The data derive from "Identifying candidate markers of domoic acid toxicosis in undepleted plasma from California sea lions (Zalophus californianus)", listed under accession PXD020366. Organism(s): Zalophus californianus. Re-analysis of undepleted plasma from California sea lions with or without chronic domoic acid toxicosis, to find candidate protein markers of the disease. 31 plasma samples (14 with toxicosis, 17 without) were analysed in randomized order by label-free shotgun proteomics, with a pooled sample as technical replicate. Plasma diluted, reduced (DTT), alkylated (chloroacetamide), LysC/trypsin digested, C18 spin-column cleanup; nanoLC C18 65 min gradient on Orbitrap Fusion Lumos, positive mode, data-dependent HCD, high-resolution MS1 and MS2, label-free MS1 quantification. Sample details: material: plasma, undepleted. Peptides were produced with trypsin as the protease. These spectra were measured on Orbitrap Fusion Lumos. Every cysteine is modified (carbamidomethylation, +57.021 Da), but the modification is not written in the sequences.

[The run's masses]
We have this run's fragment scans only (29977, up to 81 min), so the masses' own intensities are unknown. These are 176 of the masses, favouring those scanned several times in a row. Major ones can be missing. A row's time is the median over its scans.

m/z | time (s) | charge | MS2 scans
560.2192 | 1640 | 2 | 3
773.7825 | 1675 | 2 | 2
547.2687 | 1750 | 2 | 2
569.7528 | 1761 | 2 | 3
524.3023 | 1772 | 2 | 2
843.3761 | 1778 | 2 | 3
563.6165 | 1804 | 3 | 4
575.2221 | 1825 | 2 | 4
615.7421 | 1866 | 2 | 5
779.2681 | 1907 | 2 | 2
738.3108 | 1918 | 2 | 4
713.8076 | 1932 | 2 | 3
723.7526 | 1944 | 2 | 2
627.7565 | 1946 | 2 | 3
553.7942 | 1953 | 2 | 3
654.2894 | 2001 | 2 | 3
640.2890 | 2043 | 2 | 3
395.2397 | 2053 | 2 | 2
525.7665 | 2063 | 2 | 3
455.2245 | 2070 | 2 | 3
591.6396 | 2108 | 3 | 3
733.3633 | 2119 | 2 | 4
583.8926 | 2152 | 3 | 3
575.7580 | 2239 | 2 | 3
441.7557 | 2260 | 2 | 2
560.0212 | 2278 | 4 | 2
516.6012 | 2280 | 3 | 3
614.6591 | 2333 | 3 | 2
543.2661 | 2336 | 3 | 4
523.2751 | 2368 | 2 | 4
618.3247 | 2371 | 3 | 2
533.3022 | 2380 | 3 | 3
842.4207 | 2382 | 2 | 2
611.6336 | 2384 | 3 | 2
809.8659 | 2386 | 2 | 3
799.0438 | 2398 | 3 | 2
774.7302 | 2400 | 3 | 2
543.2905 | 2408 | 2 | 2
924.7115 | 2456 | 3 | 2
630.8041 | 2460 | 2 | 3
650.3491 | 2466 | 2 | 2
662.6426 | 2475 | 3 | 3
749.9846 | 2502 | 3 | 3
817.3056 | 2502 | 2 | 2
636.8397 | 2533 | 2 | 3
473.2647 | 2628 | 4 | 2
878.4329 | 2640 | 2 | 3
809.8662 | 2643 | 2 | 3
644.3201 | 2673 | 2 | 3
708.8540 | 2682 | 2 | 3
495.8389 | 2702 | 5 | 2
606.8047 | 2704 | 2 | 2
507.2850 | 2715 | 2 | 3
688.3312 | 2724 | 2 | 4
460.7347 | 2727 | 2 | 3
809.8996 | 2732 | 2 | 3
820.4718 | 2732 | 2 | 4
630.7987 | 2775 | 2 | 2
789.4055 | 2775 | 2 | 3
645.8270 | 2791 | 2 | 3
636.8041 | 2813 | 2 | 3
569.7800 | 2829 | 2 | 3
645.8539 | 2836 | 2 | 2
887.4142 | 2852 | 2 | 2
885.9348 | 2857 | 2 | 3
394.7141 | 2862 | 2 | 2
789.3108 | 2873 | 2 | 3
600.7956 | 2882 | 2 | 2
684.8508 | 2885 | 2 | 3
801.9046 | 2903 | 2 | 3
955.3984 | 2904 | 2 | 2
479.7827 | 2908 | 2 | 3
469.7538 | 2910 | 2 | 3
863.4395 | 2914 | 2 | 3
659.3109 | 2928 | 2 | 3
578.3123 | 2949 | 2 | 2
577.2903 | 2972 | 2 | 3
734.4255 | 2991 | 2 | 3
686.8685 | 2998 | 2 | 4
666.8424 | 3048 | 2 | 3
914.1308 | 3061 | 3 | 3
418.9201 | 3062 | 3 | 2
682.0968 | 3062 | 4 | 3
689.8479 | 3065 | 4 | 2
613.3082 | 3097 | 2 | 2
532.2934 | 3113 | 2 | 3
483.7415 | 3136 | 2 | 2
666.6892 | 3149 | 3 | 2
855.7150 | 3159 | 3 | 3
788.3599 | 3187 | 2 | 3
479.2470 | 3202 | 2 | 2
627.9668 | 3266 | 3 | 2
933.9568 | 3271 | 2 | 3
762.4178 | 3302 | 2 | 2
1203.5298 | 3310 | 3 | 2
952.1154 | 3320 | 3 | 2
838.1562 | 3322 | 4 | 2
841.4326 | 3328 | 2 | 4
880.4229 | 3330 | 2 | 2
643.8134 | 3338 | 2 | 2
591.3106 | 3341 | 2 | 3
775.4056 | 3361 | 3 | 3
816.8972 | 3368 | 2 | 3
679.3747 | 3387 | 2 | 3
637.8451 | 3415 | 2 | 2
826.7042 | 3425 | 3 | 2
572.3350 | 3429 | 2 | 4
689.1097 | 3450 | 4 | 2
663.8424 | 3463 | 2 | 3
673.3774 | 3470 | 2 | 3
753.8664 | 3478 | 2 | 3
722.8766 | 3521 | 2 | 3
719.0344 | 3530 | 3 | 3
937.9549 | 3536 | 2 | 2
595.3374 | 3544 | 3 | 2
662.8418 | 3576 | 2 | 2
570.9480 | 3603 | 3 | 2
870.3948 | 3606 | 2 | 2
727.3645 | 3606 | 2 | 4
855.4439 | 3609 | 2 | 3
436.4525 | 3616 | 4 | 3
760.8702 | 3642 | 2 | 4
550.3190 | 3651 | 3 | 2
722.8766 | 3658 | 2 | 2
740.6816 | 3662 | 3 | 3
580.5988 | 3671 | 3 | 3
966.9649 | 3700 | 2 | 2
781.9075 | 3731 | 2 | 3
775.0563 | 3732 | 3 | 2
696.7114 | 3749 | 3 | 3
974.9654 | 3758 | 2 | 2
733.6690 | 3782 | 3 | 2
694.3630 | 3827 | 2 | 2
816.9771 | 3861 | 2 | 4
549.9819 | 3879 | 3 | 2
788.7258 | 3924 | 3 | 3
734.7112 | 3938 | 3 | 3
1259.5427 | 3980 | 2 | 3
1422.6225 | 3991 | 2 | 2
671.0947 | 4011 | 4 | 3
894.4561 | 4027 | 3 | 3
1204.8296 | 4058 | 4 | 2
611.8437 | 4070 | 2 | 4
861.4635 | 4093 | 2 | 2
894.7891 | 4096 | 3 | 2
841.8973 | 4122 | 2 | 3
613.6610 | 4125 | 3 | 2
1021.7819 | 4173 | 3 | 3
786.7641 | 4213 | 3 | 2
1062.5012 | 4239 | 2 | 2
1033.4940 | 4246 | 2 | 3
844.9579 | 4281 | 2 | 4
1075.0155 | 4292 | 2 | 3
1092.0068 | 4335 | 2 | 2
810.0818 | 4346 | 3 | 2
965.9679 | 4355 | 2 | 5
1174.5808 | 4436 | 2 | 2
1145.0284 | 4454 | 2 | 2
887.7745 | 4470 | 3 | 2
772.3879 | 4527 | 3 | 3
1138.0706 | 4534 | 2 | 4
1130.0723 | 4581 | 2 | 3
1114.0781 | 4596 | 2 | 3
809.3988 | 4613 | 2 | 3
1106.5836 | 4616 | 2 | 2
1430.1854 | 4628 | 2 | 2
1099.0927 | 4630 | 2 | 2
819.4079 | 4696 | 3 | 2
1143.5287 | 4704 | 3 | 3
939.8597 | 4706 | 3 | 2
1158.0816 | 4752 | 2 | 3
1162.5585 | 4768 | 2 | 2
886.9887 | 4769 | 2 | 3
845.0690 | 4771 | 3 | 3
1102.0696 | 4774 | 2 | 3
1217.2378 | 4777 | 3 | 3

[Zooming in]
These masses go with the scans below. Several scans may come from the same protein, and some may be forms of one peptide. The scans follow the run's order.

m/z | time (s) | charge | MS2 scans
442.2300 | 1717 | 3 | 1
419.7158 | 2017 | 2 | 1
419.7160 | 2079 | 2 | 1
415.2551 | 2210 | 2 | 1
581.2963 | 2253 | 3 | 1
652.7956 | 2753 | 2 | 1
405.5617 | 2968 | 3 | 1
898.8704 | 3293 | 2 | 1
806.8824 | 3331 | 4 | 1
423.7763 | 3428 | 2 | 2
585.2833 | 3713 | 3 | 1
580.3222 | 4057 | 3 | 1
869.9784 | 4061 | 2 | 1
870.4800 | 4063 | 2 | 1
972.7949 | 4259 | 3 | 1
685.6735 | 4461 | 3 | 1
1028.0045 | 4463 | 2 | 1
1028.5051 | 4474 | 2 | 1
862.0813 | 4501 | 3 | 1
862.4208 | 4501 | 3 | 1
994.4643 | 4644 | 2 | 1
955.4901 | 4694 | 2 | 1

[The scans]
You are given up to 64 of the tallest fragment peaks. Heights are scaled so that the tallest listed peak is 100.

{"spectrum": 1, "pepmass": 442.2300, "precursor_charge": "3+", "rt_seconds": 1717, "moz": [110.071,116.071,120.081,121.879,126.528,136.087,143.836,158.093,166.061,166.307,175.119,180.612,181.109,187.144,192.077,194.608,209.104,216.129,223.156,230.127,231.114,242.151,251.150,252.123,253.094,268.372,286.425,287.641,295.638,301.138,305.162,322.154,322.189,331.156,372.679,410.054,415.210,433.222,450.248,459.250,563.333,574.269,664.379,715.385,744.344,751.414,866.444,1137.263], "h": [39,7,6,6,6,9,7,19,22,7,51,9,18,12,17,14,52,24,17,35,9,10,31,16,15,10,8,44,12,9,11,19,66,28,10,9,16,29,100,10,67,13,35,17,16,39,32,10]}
Interpretation: AHLHDSTIQFR, 99%
Protein: Carboxypeptidase B2 (CPB2, A0A6J2CNQ7)
Peak labels: [(175.119, "y(1)"), (450.248, "y(3)"), (563.333, "y(4)"), (664.379, "y(5)"), (751.414, "y(6)"), (866.444, "y(7)"), (209.104, "b(2)"), (322.189, "b(3)"), (459.250, "b(4)"), (230.127, "b(4) 2+"), (574.269, "b(5)"), (287.641, "b(5) 2+"), (331.156, "b(6) 2+"), (158.093, "y(1)-NH3"), (305.162, "y(2)-NH3"), (433.222, "y(3)-NH3"), (322.154, "b(6)-H2O 2+"), (744.344, "b(7)-H2O"), (372.679, "b(7)-H2O 2+"), (181.109, "a(2)"), (223.156, "int HL-CO"), (242.151, "int IQ"), (251.150, "int HL"), (253.094, "int HD"), (110.071, "immonium H"), (120.081, "immonium F")]

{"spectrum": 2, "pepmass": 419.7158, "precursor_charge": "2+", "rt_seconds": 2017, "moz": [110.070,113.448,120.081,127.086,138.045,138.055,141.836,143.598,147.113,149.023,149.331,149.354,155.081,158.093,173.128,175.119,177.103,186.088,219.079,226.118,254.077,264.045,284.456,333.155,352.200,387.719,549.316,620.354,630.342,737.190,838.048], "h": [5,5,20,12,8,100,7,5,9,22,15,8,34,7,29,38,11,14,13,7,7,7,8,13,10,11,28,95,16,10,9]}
Interpretation: AM(+15.99)ANFLR, 95%
Protein: Carboxypeptidase B2 (CPB2, A0A6J2CNQ7)
Peak labels: [(175.119, "y(1)"), (549.316, "y(4)"), (620.354, "y(5)"), (219.079, "b(2)"), (158.093, "y(1)-NH3"), (155.081, "b(2)-CH4SO"), (226.118, "b(3)-CH4SO"), (387.719, "p-CH4SO 2+"), (333.155, "int ANF"), (120.081, "immonium F")]

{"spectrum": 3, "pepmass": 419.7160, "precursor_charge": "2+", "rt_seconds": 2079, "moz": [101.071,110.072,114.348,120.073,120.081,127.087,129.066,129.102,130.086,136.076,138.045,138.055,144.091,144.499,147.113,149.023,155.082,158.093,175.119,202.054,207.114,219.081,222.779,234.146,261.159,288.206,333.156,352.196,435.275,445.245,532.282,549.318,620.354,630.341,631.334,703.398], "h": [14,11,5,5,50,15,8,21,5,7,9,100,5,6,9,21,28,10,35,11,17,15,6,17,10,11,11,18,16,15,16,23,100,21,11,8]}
Same precursor as scan 2. Shared peaks include that scan's b(2), y(1), y(4) and y(5).
Interpretation: AM(+15.99)ANFLR, 99%
Protein: Carboxypeptidase B2 (CPB2, A0A6J2CNQ7)
Peak labels: [(175.119, "y(1)"), (288.206, "y(2)"), (435.275, "y(3)"), (549.318, "y(4)"), (620.354, "y(5)"), (219.081, "b(2)"), (158.093, "y(1)-NH3"), (532.282, "y(4)-NH3"), (155.082, "b(2)-CH4SO"), (261.159, "int FL"), (333.156, "int ANF"), (120.081, "immonium F")]

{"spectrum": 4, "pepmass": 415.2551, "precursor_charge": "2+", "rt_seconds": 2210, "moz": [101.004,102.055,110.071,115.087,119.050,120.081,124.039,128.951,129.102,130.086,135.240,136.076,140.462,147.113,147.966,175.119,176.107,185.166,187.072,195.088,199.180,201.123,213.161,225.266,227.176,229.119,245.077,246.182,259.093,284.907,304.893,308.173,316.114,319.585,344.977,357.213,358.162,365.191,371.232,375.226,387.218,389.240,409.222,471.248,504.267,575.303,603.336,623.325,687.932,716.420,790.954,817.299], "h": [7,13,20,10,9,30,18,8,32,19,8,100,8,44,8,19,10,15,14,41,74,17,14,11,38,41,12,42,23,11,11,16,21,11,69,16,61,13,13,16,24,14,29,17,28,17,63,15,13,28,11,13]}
Interpretation: ILVEEVK, 99%
Protein: Carboxypeptidase B2 (CPB2, A0A6J2CNQ7)
Peak labels: [(147.113, "y(1)"), (246.182, "y(2)"), (375.226, "y(3)"), (504.267, "y(4)"), (603.336, "y(5)"), (716.420, "y(6)"), (227.176, "b(2)"), (129.102, "y(1)-H2O"), (130.086, "y(1)-NH3"), (357.213, "y(3)-H2O"), (199.180, "a(2)"), (358.162, "int VEE"), (471.248, "int LVEE"), (102.055, "immonium E")]

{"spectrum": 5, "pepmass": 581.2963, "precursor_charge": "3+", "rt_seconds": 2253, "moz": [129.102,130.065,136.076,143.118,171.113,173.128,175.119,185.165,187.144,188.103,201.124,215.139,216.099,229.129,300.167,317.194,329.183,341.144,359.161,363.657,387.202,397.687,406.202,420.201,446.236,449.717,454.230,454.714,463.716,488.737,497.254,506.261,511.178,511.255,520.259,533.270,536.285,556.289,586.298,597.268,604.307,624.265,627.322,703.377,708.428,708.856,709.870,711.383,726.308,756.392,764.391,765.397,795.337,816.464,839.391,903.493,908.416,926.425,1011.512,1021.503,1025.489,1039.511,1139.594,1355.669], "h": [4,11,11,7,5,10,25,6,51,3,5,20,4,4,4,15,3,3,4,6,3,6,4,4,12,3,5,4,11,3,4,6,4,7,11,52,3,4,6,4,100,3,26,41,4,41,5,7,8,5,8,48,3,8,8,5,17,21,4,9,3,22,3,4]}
Interpretation: SKDHEELSLVASEAAR, 99%
Protein: Carboxypeptidase B2 (CPB2, A0A6J2CNQ7)
Peak labels: [(175.119, "y(1)"), (317.194, "y(3)"), (446.236, "y(4)"), (533.270, "y(5)"), (604.307, "y(6)"), (703.377, "y(7)"), (816.464, "y(8)"), (903.493, "y(9)"), (597.268, "b(5)"), (726.308, "b(6)"), (363.657, "b(6) 2+"), (839.391, "b(7)"), (420.201, "b(7) 2+"), (926.425, "b(8)"), (463.716, "b(8) 2+"), (1039.511, "b(9)"), (520.259, "b(9) 2+"), (229.129, "y(2)-NH3"), (300.167, "y(3)-NH3"), (586.298, "y(6)-H2O"), (908.416, "b(8)-H2O"), (454.714, "b(8)-H2O 2+"), (1021.503, "b(9)-H2O"), (511.255, "b(9)-H2O 2+"), (1011.512, "a(9)"), (143.118, "int VA-CO"), (171.113, "int VA"), (173.128, "int LS-CO"), (201.124, "int LS"), (359.161, "int ASEA"), (511.178, "int DHEE")]

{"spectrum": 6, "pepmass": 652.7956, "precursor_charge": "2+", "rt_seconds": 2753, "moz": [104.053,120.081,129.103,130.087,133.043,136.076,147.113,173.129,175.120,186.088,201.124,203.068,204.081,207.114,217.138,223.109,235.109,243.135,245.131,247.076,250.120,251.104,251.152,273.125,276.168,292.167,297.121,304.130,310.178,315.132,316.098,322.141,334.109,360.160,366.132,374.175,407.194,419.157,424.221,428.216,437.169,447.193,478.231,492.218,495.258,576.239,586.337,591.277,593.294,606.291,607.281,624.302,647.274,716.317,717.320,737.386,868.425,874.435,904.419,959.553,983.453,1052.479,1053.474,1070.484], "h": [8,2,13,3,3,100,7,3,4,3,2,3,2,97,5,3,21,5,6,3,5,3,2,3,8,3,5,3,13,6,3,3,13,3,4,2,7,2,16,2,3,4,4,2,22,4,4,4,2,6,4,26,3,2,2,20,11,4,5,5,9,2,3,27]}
Interpretation: AYSDMIEANYK, 99%
Protein: Serum amyloid A protein (LOC113933890, A0A6J2EM46)
Peak labels: [(147.113, "y(1)"), (310.178, "y(2)"), (424.221, "y(3)"), (495.258, "y(4)"), (624.302, "y(5)"), (737.386, "y(6)"), (868.425, "y(7)"), (983.453, "y(8)"), (1070.484, "y(9)"), (235.109, "b(2)"), (322.141, "b(3)"), (437.169, "b(4)"), (129.103, "y(1)-H2O"), (130.087, "y(1)-NH3"), (292.167, "y(2)-H2O"), (407.194, "y(3)-NH3"), (478.231, "y(4)-NH3"), (606.291, "y(5)-H2O"), (607.281, "y(5)-NH3"), (1052.479, "y(9)-H2O"), (304.130, "b(3)-H2O"), (419.157, "b(4)-H2O"), (207.114, "a(2)"), (186.088, "int AN"), (203.068, "int SD"), (217.138, "int MI-CO"), (223.109, "int YS-CO"), (243.135, "int IE"), (245.131, "int MI"), (247.076, "int DM"), (251.104, "int YS"), (297.121, "int EAN-H2O"), (315.132, "int EAN"), (316.098, "int SDM-H2O"), (334.109, "int SDM"), (360.160, "int DMI"), (366.132, "int YSD"), (374.175, "int MIE"), (428.216, "int IEAN"), (447.193, "int SDMI"), (104.053, "immonium M"), (136.076, "immonium Y"), (1053.474, "y(9)-H2O iso1")]

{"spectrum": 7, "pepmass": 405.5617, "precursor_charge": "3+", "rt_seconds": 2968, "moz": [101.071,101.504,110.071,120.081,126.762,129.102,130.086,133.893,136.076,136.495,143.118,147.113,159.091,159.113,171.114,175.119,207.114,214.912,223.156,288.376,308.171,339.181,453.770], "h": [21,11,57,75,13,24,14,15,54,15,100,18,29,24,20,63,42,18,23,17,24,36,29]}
Interpretation: no reliable match

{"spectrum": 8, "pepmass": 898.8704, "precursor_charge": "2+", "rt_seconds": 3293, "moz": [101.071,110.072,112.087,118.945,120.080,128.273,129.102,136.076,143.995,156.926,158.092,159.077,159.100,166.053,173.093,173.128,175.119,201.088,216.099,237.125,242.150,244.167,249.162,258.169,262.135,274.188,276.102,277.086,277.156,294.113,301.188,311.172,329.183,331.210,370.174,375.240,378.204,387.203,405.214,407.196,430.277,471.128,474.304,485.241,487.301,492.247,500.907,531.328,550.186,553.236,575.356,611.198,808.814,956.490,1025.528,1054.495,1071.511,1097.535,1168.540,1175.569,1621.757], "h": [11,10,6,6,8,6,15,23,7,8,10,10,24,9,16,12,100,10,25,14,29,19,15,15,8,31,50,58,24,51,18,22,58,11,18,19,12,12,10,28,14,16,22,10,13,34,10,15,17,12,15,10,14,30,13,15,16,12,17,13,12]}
Interpretation: none found

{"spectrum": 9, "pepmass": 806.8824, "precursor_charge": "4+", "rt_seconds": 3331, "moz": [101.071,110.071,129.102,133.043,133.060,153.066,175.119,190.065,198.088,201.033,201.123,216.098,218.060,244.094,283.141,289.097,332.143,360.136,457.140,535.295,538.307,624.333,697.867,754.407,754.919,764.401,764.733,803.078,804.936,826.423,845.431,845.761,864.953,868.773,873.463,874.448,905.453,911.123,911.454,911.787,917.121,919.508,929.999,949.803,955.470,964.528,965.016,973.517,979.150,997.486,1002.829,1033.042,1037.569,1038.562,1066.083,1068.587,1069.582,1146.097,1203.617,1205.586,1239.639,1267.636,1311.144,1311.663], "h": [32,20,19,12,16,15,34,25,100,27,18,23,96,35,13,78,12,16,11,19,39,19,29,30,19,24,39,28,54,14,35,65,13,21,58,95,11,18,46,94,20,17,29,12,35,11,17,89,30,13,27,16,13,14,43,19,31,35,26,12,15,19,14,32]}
Interpretation: unassigned

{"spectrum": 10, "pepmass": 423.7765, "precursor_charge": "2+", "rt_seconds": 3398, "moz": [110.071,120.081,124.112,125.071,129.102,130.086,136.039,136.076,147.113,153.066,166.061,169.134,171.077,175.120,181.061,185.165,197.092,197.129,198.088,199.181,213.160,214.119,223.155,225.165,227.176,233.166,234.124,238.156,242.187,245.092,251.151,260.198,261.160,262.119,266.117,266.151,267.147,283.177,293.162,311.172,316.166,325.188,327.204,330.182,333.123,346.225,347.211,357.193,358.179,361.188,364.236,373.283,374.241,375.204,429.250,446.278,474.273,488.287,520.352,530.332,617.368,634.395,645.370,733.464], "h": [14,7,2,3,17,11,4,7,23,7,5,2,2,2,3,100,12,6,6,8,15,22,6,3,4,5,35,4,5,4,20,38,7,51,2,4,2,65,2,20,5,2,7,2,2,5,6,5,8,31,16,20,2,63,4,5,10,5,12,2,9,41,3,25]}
Interpretation: LVNFLLK, 99%
Protein: Carboxypeptidase N catalytic chain (CPN1, A0A6J2DA13)
Peak labels: [(147.113, "y(1)"), (260.198, "y(2)"), (373.283, "y(3)"), (520.352, "y(4)"), (634.395, "y(5)"), (733.464, "y(6)"), (213.160, "b(2)"), (327.204, "b(3)"), (474.273, "b(4)"), (129.102, "y(1)-H2O"), (130.086, "y(1)-NH3"), (242.187, "y(2)-H2O"), (617.368, "y(5)-NH3"), (185.165, "a(2)"), (446.278, "a(4)"), (361.188, "int VNF"), (375.204, "int NFL"), (488.287, "int NFLL"), (120.081, "immonium F")]

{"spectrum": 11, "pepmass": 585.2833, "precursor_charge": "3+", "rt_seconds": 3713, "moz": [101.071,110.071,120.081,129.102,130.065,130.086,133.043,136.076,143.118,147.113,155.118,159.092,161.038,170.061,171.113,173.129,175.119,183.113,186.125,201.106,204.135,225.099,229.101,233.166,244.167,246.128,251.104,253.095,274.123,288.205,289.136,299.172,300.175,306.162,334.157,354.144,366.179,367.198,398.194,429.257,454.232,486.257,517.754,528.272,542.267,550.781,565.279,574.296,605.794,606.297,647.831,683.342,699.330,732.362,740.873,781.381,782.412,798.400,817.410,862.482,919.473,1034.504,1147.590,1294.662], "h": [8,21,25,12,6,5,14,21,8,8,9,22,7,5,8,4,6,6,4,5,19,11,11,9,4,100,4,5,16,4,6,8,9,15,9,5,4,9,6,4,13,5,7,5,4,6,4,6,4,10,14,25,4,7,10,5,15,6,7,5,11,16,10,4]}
Interpretation: CLWFIDHVTQSYGK, 99%
Protein: Carboxypeptidase B2 (CPB2, A0A6J2CNQ7)
Peak labels: [(147.113, "y(1)"), (204.135, "y(2)"), (367.198, "y(3)"), (454.232, "y(4)"), (683.342, "y(6)"), (782.412, "y(7)"), (919.473, "y(8)"), (1034.504, "y(9)"), (517.754, "y(9) 2+"), (1147.590, "y(10)"), (574.296, "y(10) 2+"), (1294.662, "y(11)"), (647.831, "y(11) 2+"), (740.873, "y(12) 2+"), (274.123, "b(2)"), (129.102, "y(1)-H2O"), (130.086, "y(1)-NH3"), (186.125, "y(2)-H2O"), (565.279, "y(10)-H2O 2+"), (732.362, "y(12)-NH3 2+"), (133.043, "a(1)"), (246.128, "a(2)"), (225.099, "int DH-CO"), (251.104, "int SY"), (253.095, "int DH"), (300.175, "int LW"), (306.162, "int WF-CO"), (334.157, "int WF"), (366.179, "int IDH"), (101.071, "immonium Q"), (110.071, "immonium H"), (120.081, "immonium F"), (136.076, "immonium Y"), (159.092, "immonium W")]

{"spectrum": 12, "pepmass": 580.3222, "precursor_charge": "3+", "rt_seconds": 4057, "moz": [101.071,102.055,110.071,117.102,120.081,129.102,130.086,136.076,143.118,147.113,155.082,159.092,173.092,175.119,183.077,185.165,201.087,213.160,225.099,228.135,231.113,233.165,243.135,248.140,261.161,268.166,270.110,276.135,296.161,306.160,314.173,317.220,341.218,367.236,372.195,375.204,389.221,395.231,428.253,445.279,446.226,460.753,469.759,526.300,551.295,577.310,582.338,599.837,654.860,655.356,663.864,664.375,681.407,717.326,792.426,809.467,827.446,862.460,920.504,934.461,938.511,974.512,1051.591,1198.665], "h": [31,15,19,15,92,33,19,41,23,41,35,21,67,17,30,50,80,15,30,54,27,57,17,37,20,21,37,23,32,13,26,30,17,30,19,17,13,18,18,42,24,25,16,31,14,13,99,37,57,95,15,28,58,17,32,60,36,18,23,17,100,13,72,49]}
Interpretation: EALVQFLEQVHQGIK, 99%
Protein: Carboxypeptidase N catalytic chain (CPN1, A0A6J2DA13)
Peak labels: [(147.113, "y(1)"), (317.220, "y(3)"), (445.279, "y(4)"), (582.338, "y(5)"), (681.407, "y(6)"), (809.467, "y(7)"), (938.511, "y(8)"), (469.759, "y(8) 2+"), (1051.591, "y(9)"), (526.300, "y(9) 2+"), (1198.665, "y(10)"), (599.837, "y(10) 2+"), (663.864, "y(11) 2+"), (201.087, "b(2)"), (314.173, "b(3)"), (129.102, "y(1)-H2O"), (130.086, "y(1)-NH3"), (428.253, "y(4)-NH3"), (664.375, "y(6)-NH3"), (920.504, "y(8)-H2O"), (460.753, "y(8)-H2O 2+"), (654.860, "y(11)-H2O 2+"), (655.356, "y(11)-NH3 2+"), (183.077, "b(2)-H2O"), (296.161, "b(3)-H2O"), (395.231, "b(4)-H2O"), (102.055, "a(1)"), (173.092, "a(2)"), (185.165, "int LV-CO"), (213.160, "int LV"), (228.135, "int VQ"), (233.165, "int FL-CO"), (243.135, "int LE"), (248.140, "int QF-CO"), (261.161, "int FL"), (276.135, "int QF"), (341.218, "int LVQ"), (375.204, "int VQF"), (389.221, "int QFL"), (101.071, "immonium Q"), (110.071, "immonium H"), (120.081, "immonium F")]

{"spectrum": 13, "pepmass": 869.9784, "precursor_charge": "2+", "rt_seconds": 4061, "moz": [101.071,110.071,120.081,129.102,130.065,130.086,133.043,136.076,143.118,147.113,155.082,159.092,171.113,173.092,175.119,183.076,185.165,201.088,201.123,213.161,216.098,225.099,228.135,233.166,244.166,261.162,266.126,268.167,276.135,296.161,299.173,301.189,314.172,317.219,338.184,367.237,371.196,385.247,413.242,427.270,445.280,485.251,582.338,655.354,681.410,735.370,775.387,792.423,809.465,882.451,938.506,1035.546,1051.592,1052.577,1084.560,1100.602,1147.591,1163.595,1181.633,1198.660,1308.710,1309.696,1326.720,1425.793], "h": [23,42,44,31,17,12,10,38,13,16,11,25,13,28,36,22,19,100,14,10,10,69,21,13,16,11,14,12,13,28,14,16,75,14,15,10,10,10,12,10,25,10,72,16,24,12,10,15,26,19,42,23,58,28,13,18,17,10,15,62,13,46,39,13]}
The same neutral mass as scan 12, in a different charge state and at about the same time. Shared peaks include scan 12's y(3), y(4), y(5), y(6), y(7), y(8), y(9) and y(10).
Interpretation: EALVQFLEQVHQGIK, 99%
Protein: Carboxypeptidase N catalytic chain (CPN1, A0A6J2DA13)
Peak labels: [(147.113, "y(1)"), (317.219, "y(3)"), (445.280, "y(4)"), (582.338, "y(5)"), (681.410, "y(6)"), (809.465, "y(7)"), (938.506, "y(8)"), (1051.592, "y(9)"), (1198.660, "y(10)"), (1326.720, "y(11)"), (1425.793, "y(12)"), (201.088, "b(2)"), (314.172, "b(3)"), (413.242, "b(4)"), (129.102, "y(1)-H2O"), (130.086, "y(1)-NH3"), (427.270, "y(4)-H2O"), (1181.633, "y(10)-NH3"), (1308.710, "y(11)-H2O"), (1309.696, "y(11)-NH3"), (655.354, "y(11)-NH3 2+"), (183.076, "b(2)-H2O"), (296.161, "b(3)-H2O"), (173.092, "a(2)"), (385.247, "a(4)"), (143.118, "int GI-CO"), (171.113, "int GI"), (185.165, "int LV-CO"), (213.161, "int LV"), (228.135, "int VQ"), (233.166, "int FL-CO"), (261.162, "int FL"), (266.126, "int HQ"), (276.135, "int QF"), (299.173, "int QGI"), (371.196, "int LEQ"), (101.071, "immonium Q"), (110.071, "immonium H"), (120.081, "immonium F")]

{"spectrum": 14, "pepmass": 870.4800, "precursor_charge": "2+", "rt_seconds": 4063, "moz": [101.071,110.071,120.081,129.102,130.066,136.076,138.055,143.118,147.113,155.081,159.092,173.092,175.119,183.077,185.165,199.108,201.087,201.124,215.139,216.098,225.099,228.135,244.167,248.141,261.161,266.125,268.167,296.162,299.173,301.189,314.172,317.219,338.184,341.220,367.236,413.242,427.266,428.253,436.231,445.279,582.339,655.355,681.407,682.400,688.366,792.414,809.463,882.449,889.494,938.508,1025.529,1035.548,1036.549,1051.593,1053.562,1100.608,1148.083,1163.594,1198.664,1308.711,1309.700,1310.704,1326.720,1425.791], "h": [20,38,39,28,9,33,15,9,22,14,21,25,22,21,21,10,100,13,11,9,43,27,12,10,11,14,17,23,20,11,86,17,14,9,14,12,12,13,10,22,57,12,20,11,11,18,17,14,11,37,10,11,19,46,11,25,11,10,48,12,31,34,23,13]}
Interpretation: EALVQFLEQVHQGIK via the M+1 peak, 99%
Protein: Carboxypeptidase N catalytic chain (CPN1, A0A6J2DA13)
Peak labels: [(147.113, "y(1)"), (317.219, "y(3)"), (445.279, "y(4)"), (582.339, "y(5)"), (681.407, "y(6)"), (809.463, "y(7)"), (938.508, "y(8)"), (1051.593, "y(9)"), (1198.664, "y(10)"), (1326.720, "y(11)"), (1425.791, "y(12)"), (201.087, "b(2)"), (314.172, "b(3)"), (413.242, "b(4)"), (688.366, "b(6)"), (129.102, "y(1)-H2O"), (427.266, "y(4)-H2O"), (428.253, "y(4)-NH3"), (1308.711, "y(11)-H2O"), (1309.700, "y(11)-NH3"), (655.355, "y(11)-NH3 2+"), (183.077, "b(2)-H2O"), (296.162, "b(3)-H2O"), (173.092, "a(2)"), (228.135, "int VQ"), (261.161, "int FL"), (266.125, "int HQ"), (299.173, "int QGI"), (341.220, "int LVQ"), (436.231, "int HQGI"), (101.071, "immonium Q"), (110.071, "immonium H"), (120.081, "immonium F"), (1310.704, "y(11)-NH3 iso1")]

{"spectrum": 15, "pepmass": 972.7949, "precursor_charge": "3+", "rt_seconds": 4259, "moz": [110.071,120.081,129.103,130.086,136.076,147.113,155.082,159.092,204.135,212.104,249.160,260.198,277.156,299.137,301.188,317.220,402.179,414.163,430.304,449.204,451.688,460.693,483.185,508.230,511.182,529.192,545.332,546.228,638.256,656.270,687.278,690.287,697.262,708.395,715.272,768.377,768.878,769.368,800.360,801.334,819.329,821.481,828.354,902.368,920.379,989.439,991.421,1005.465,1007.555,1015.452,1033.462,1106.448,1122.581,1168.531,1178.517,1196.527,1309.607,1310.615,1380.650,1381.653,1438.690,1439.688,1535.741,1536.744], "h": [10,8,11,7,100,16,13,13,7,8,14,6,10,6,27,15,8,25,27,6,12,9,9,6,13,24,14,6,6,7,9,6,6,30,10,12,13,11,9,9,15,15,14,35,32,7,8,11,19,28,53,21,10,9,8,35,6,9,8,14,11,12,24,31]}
Interpretation: YTHGSGSETLYLAPGGSDDWIYDLGIK via the M+1 peak, 99%
Protein: Carboxypeptidase B2 (CPB2, A0A6J2CNQ7)
Peak labels: [(147.113, "y(1)"), (260.198, "y(2)"), (317.220, "y(3)"), (430.304, "y(4)"), (545.332, "y(5)"), (708.395, "y(6)"), (821.481, "y(7)"), (1007.555, "y(8)"), (1122.581, "y(9)"), (1438.690, "y(13)"), (1535.741, "y(14)"), (768.377, "y(14) 2+"), (402.179, "b(3)"), (546.228, "b(5)"), (690.287, "b(7)"), (819.329, "b(8)"), (920.379, "b(9)"), (460.693, "b(9) 2+"), (1033.462, "b(10)"), (1196.527, "b(11)"), (1309.607, "b(12)"), (1380.650, "b(13)"), (129.103, "y(1)-H2O"), (130.086, "y(1)-NH3"), (902.368, "b(9)-H2O"), (451.688, "b(9)-H2O 2+"), (1015.452, "b(10)-H2O"), (508.230, "b(10)-H2O 2+"), (1178.517, "b(11)-H2O"), (1005.465, "a(10)"), (1168.531, "a(11)"), (155.082, "int PG"), (212.104, "int PGG"), (249.160, "int LY-CO"), (277.156, "int LY"), (299.137, "int PGGS"), (414.163, "int PGGSD"), (449.204, "int YDLG"), (529.192, "int PGGSDD"), (110.071, "immonium H"), (136.076, "immonium Y"), (159.092, "immonium W"), (768.878, "y(14) 2+ iso1"), (1310.615, "b(12) iso1"), (1381.653, "b(13) iso1"), (1439.688, "y(13) iso1"), (1536.744, "y(14) iso1")]

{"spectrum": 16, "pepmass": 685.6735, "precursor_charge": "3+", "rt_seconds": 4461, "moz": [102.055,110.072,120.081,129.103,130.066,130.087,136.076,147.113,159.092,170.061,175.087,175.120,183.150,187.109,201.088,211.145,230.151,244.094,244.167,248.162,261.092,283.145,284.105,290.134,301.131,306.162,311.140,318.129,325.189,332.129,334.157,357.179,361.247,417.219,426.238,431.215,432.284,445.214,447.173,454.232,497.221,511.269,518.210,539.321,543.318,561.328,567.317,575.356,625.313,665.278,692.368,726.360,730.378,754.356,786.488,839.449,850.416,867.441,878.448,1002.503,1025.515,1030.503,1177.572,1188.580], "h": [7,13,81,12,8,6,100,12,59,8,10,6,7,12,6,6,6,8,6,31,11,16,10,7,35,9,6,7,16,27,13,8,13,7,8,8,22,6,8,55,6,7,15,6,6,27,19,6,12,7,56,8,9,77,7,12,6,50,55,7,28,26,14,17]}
Interpretation: YHPLNEIYFWMEAITK, 99%
Protein: Carboxypeptidase B2 (CPB2, A0A6J2CNQ7)
Peak labels: [(147.113, "y(1)"), (248.162, "y(2)"), (361.247, "y(3)"), (432.284, "y(4)"), (561.328, "y(5)"), (692.368, "y(6)"), (878.448, "y(7)"), (1025.515, "y(8)"), (1188.580, "y(9)"), (301.131, "b(2)"), (511.269, "b(4)"), (625.313, "b(5)"), (754.356, "b(6)"), (867.441, "b(7)"), (1030.503, "b(8)"), (1177.572, "b(9)"), (129.103, "y(1)-H2O"), (130.087, "y(1)-NH3"), (230.151, "y(2)-H2O"), (543.318, "y(5)-H2O"), (431.215, "y(7)-NH3 2+"), (850.416, "b(7)-NH3"), (726.360, "a(6)"), (839.449, "a(7)"), (183.150, "int PL-CO"), (201.088, "int EA"), (211.145, "int PL"), (244.094, "int NE"), (261.092, "int ME"), (283.145, "int YF-CO"), (290.134, "int WM-CO"), (306.162, "int FW-CO"), (311.140, "int YF"), (318.129, "int WM"), (325.189, "int PLN"), (332.129, "int MEA"), (334.157, "int FW"), (357.179, "int LNE"), (445.214, "int MEAI"), (447.173, "int WME"), (454.232, "int PLNE"), (497.221, "int YFW"), (518.210, "int WMEA"), (567.317, "int PLNEI"), (730.378, "int PLNEIY"), (102.055, "immonium E"), (110.072, "immonium H"), (120.081, "immonium F"), (136.076, "immonium Y"), (159.092, "immonium W")]

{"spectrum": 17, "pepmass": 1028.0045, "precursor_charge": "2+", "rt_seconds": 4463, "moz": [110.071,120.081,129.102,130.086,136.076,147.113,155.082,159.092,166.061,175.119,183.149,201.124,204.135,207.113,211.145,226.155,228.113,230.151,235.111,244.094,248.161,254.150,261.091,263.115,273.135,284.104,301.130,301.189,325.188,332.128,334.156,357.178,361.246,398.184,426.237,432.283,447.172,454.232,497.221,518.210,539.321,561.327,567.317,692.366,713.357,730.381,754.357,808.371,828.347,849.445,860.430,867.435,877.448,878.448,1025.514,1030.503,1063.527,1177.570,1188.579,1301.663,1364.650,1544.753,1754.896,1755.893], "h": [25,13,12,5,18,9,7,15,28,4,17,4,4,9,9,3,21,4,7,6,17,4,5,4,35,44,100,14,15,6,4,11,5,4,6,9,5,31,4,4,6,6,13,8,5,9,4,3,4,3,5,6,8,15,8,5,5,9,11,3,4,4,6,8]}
The same neutral mass as scan 16, at another charge and at about the same time. Recurring here: that scan's y(2), y(3), y(4), y(5), y(6), y(7), y(8) and y(9).
Interpretation: YHPLNEIYFWMEAITK, 99%
Protein: Carboxypeptidase B2 (CPB2, A0A6J2CNQ7)
Peak labels: [(147.113, "y(1)"), (248.161, "y(2)"), (361.246, "y(3)"), (432.283, "y(4)"), (561.327, "y(5)"), (692.366, "y(6)"), (878.448, "y(7)"), (1025.514, "y(8)"), (1188.579, "y(9)"), (1301.663, "y(10)"), (1544.753, "y(12)"), (1754.896, "y(14)"), (301.130, "b(2)"), (398.184, "b(3)"), (754.357, "b(6)"), (867.435, "b(7)"), (1030.503, "b(8)"), (1177.570, "b(9)"), (129.102, "y(1)-H2O"), (130.086, "y(1)-NH3"), (230.151, "y(2)-H2O"), (860.430, "y(7)-H2O"), (273.135, "a(2)"), (183.149, "int PL-CO"), (211.145, "int PL"), (244.094, "int NE"), (261.091, "int ME"), (325.188, "int PLN"), (332.128, "int MEA"), (334.156, "int FW"), (357.178, "int LNE"), (447.172, "int WME"), (454.232, "int PLNE"), (497.221, "int YFW"), (518.210, "int WMEA"), (567.317, "int PLNEI"), (730.381, "int PLNEIY"), (110.071, "immonium H"), (120.081, "immonium F"), (136.076, "immonium Y"), (159.092, "immonium W"), (1755.893, "y(14) iso1")]

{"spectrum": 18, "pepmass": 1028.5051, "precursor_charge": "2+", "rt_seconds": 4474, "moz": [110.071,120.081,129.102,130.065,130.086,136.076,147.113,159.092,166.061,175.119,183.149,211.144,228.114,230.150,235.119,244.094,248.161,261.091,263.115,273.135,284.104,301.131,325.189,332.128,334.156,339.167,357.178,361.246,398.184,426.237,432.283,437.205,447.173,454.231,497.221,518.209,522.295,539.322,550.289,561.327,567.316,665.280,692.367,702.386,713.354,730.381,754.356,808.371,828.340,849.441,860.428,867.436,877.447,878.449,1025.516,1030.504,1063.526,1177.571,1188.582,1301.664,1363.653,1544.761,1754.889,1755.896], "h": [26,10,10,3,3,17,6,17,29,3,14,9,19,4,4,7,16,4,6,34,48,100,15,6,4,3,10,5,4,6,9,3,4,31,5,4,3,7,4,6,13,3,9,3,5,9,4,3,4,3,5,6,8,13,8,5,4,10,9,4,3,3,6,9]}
Interpretation: YHPLNEIYFWMEAITK via the M+1 peak, 99%
Protein: Carboxypeptidase B2 (CPB2, A0A6J2CNQ7)
Peak labels: [(147.113, "y(1)"), (248.161, "y(2)"), (361.246, "y(3)"), (432.283, "y(4)"), (561.327, "y(5)"), (692.367, "y(6)"), (878.449, "y(7)"), (1025.516, "y(8)"), (1188.582, "y(9)"), (1301.664, "y(10)"), (1544.761, "y(12)"), (1754.889, "y(14)"), (301.131, "b(2)"), (398.184, "b(3)"), (754.356, "b(6)"), (867.436, "b(7)"), (1030.504, "b(8)"), (1177.571, "b(9)"), (1363.653, "b(10)"), (129.102, "y(1)-H2O"), (130.086, "y(1)-NH3"), (230.150, "y(2)-H2O"), (273.135, "a(2)"), (183.149, "int PL-CO"), (211.144, "int PL"), (235.119, "int HP"), (244.094, "int NE"), (261.091, "int ME"), (325.189, "int PLN"), (332.128, "int MEA"), (334.156, "int FW"), (339.167, "int LNE-H2O"), (357.178, "int LNE"), (447.173, "int WME"), (454.231, "int PLNE"), (497.221, "int YFW"), (518.209, "int WMEA"), (567.316, "int PLNEI"), (730.381, "int PLNEIY"), (110.071, "immonium H"), (120.081, "immonium F"), (136.076, "immonium Y"), (159.092, "immonium W"), (1755.896, "y(14) iso1")]

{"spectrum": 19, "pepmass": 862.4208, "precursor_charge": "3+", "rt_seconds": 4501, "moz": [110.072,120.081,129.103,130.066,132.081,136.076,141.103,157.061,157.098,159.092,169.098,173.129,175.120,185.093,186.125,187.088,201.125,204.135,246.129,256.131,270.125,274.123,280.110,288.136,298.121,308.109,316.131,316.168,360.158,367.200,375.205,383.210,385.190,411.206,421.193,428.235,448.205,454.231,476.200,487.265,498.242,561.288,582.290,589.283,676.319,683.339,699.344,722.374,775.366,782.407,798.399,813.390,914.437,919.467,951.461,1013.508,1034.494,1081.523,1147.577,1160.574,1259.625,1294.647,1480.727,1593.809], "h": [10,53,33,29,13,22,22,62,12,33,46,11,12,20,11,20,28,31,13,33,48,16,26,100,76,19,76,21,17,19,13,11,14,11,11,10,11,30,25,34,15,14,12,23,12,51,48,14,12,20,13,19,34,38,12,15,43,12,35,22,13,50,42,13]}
Interpretation: EWISPAFCLWFIDHVTQSYGK via the M+1 peak, 99%
Protein: Carboxypeptidase B2 (CPB2, A0A6J2CNQ7)
Peak labels: [(204.135, "y(2)"), (367.200, "y(3)"), (454.231, "y(4)"), (582.290, "y(5)"), (683.339, "y(6)"), (782.407, "y(7)"), (919.467, "y(8)"), (1034.494, "y(9)"), (1147.577, "y(10)"), (1294.647, "y(11)"), (1480.727, "y(12)"), (1593.809, "y(13)"), (316.131, "b(2)"), (951.461, "b(15) 2+"), (129.103, "y(1)-H2O"), (186.125, "y(2)-H2O"), (298.121, "b(2)-H2O"), (411.206, "b(3)-H2O"), (498.242, "b(4)-H2O"), (813.390, "b(7)-H2O"), (288.136, "a(2)"), (141.103, "int PA-CO"), (157.098, "int SP-CO"), (169.098, "int PA"), (173.129, "int IS-CO"), (185.093, "int SP"), (201.125, "int IS"), (246.129, "int CL-CO"), (256.131, "int SPA"), (274.123, "int CL"), (280.110, "int FC-CO"), (308.109, "int FC"), (316.168, "int PAF"), (421.193, "int FCL"), (476.200, "int PAFC"), (589.283, "int PAFCL"), (775.366, "int PAFCLW"), (110.072, "immonium H"), (120.081, "immonium F"), (136.076, "immonium Y"), (159.092, "immonium W")]

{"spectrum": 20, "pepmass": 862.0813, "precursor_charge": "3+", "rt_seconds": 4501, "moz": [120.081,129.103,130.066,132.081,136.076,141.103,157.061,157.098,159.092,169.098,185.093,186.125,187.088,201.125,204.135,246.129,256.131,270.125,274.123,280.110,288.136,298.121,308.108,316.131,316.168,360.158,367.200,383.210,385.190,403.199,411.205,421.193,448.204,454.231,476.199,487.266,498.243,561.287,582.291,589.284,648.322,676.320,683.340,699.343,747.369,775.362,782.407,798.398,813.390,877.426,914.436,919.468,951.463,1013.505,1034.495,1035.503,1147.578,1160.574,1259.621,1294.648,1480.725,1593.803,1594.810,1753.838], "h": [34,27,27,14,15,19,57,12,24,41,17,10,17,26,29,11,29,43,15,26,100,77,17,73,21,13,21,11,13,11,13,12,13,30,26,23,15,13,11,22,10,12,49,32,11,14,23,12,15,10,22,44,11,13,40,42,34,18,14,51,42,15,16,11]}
Relative to scan 11, the neutral mass is about 830.39 Da heavier. The peaks in common include that scan's y(3), y(4), y(6), y(7), y(8), y(9), y(10) and y(11).
Interpretation: EWISPAFCLWFIDHVTQSYGK, 99%
Protein: Carboxypeptidase B2 (CPB2, A0A6J2CNQ7)
Peak labels: [(204.135, "y(2)"), (367.200, "y(3)"), (454.231, "y(4)"), (582.291, "y(5)"), (683.340, "y(6)"), (782.407, "y(7)"), (919.468, "y(8)"), (1034.495, "y(9)"), (1147.578, "y(10)"), (1294.648, "y(11)"), (1480.725, "y(12)"), (1593.803, "y(13)"), (1753.838, "y(14)"), (877.426, "y(14) 2+"), (316.131, "b(2)"), (951.463, "b(15) 2+"), (129.103, "y(1)-H2O"), (186.125, "y(2)-H2O"), (298.121, "b(2)-H2O"), (411.205, "b(3)-H2O"), (813.390, "b(7)-H2O"), (288.136, "a(2)"), (141.103, "int PA-CO"), (157.098, "int SP-CO"), (169.098, "int PA"), (185.093, "int SP"), (201.125, "int IS"), (246.129, "int CL-CO"), (256.131, "int SPA"), (274.123, "int CL"), (308.108, "int FC"), (316.168, "int PAF"), (403.199, "int SPAF"), (421.193, "int FCL"), (476.199, "int PAFC"), (589.284, "int PAFCL"), (775.362, "int PAFCLW"), (120.081, "immonium F"), (136.076, "immonium Y"), (159.092, "immonium W"), (1035.503, "y(9) iso1"), (1594.810, "y(13) iso1")]
Probable second peptide in the scan: FFKPAMPFDLMVFVTNPDGSPAR (3+, m/z 862.10): y(5) 487.266, y(7) 699.343, y(9) 914.436, y(10) 1013.505, y(11) 1160.574

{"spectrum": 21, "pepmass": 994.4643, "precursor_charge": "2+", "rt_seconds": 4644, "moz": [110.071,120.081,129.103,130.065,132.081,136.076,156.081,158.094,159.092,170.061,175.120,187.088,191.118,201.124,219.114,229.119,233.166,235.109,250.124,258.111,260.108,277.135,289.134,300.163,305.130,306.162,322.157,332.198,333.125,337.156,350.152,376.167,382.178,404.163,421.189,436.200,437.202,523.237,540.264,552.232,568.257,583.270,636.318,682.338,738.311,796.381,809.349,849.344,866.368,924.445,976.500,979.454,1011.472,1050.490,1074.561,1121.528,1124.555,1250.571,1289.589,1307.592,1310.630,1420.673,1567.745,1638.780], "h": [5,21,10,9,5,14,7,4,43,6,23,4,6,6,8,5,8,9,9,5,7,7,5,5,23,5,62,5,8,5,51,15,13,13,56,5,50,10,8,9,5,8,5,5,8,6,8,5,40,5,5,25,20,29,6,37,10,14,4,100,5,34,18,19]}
Interpretation: WYAFIGEAALGAWDMMR, 99%
Protein: a variant or close relative of Serum amyloid A protein (LOC113933890, A0A6J2EM46)
Peak labels: [(175.120, "y(1)"), (306.162, "y(2)"), (437.202, "y(3)"), (552.232, "y(4)"), (738.311, "y(5)"), (809.349, "y(6)"), (866.368, "y(7)"), (979.454, "y(8)"), (1050.490, "y(9)"), (1121.528, "y(10)"), (1250.571, "y(11)"), (1307.592, "y(12)"), (1420.673, "y(13)"), (1567.745, "y(14)"), (1638.780, "y(15)"), (350.152, "b(2)"), (421.189, "b(3)"), (568.257, "b(4)"), (158.094, "y(1)-NH3"), (289.134, "y(2)-NH3"), (849.344, "y(7)-NH3"), (1289.589, "y(12)-H2O"), (322.157, "a(2)"), (540.264, "a(4)"), (191.118, "int AF-CO"), (219.114, "int AF"), (235.109, "int YA"), (258.111, "int GEA"), (332.198, "int AFI"), (382.178, "int YAF"), (120.081, "immonium F"), (136.076, "immonium Y"), (159.092, "immonium W")]

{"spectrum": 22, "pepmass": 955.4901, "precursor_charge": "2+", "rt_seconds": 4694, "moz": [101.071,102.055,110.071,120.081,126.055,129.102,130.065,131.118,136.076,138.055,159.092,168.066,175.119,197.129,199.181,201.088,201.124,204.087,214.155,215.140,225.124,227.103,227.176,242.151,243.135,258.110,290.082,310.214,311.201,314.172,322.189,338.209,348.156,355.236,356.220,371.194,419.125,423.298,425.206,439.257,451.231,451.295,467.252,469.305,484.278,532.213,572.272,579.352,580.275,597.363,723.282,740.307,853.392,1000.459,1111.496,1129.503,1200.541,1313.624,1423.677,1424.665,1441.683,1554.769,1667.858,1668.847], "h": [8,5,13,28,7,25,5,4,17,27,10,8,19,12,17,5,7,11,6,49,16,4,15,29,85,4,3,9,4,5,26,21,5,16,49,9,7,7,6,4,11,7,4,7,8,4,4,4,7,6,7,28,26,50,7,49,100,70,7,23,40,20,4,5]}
Interpretation: ELLLQLAEFLCEEFR, 99%
Protein: Carboxypeptidase N catalytic chain (CPN1, A0A6J2DA13)
Peak labels: [(175.119, "y(1)"), (322.189, "y(2)"), (451.231, "y(3)"), (580.275, "y(4)"), (740.307, "y(5)"), (853.392, "y(6)"), (1000.459, "y(7)"), (1129.503, "y(8)"), (1200.541, "y(9)"), (1313.624, "y(10)"), (1441.683, "y(11)"), (1554.769, "y(12)"), (1667.858, "y(13)"), (243.135, "b(2)"), (356.220, "b(3)"), (469.305, "b(4)"), (597.363, "b(5)"), (723.282, "y(5)-NH3"), (1111.496, "y(8)-H2O"), (1423.677, "y(11)-H2O"), (1424.665, "y(11)-NH3"), (225.124, "b(2)-H2O"), (338.209, "b(3)-H2O"), (451.295, "b(4)-H2O"), (579.352, "b(5)-H2O"), (102.055, "a(1)"), (215.140, "a(2)"), (199.181, "int LL-CO"), (201.088, "int AE"), (214.155, "int LQ-CO"), (227.176, "int LL"), (242.151, "int LQ"), (290.082, "int CE"), (314.172, "int LAE"), (348.156, "int AEF"), (355.236, "int LLQ"), (419.125, "int CEE"), (532.213, "int LCEE"), (101.071, "immonium Q"), (120.081, "immonium F"), (1668.847, "y(13) iso1")]

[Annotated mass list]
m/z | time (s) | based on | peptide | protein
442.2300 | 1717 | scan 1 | AHLHDSTIQFR | CPB2
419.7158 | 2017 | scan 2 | AM(+15.99)ANFLR | CPB2
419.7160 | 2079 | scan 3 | AM(+15.99)ANFLR | CPB2
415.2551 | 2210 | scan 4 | ILVEEVK | CPB2
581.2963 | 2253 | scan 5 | SKDHEELSLVASEAAR | CPB2
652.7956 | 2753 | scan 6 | AYSDMIEANYK | Serum amyloid A protein (A0A6J2EM46)
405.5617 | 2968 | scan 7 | unassigned | -
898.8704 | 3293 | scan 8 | unassigned | -
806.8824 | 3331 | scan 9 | unassigned | -
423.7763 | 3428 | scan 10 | LVNFLLK | CPN1
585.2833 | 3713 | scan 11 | CLWFIDHVTQSYGK | CPB2
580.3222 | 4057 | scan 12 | EALVQFLEQVHQGIK | CPN1
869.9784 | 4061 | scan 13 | EALVQFLEQVHQGIK | CPN1
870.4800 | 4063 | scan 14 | EALVQFLEQVHQGIK via the M+1 peak | CPN1
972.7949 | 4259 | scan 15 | YTHGSGSETLYLAPGGSDDWIYDLGIK via the M+1 peak | CPB2
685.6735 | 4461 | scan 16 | YHPLNEIYFWMEAITK | CPB2
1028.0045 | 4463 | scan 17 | YHPLNEIYFWMEAITK | CPB2
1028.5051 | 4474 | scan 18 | YHPLNEIYFWMEAITK via the M+1 peak | CPB2
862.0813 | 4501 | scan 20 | EWISPAFCLWFIDHVTQSYGK | CPB2
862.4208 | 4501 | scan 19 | EWISPAFCLWFIDHVTQSYGK via the M+1 peak | CPB2
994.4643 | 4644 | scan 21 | WYAFIGEAALGAWDMMR | a variant or close relative of Serum amyloid A protein (A0A6J2EM46)
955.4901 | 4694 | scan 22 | ELLLQLAEFLCEEFR | CPN1

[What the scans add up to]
- Scans 1, 2, 3, 4, 5, 11, 15, 16, 17, 18, 19 and 20: 8 peptides of Carboxypeptidase B2 (CPB2, A0A6J2CNQ7). These scans cover residues 82-99, 123-138, 184-204, 291-297, 327-342 and 353-379 of its 423 residues.
- Scans 6 and 21: 2 peptides of Serum amyloid A protein (LOC113933890, A0A6J2EM46) or of its close relatives.
- Scans 10, 12, 13, 14 and 22: 3 peptides of Carboxypeptidase N catalytic chain (CPN1, A0A6J2DA13). These scans cover residues 94-108, 329-343 and 410-416 of its 442 residues.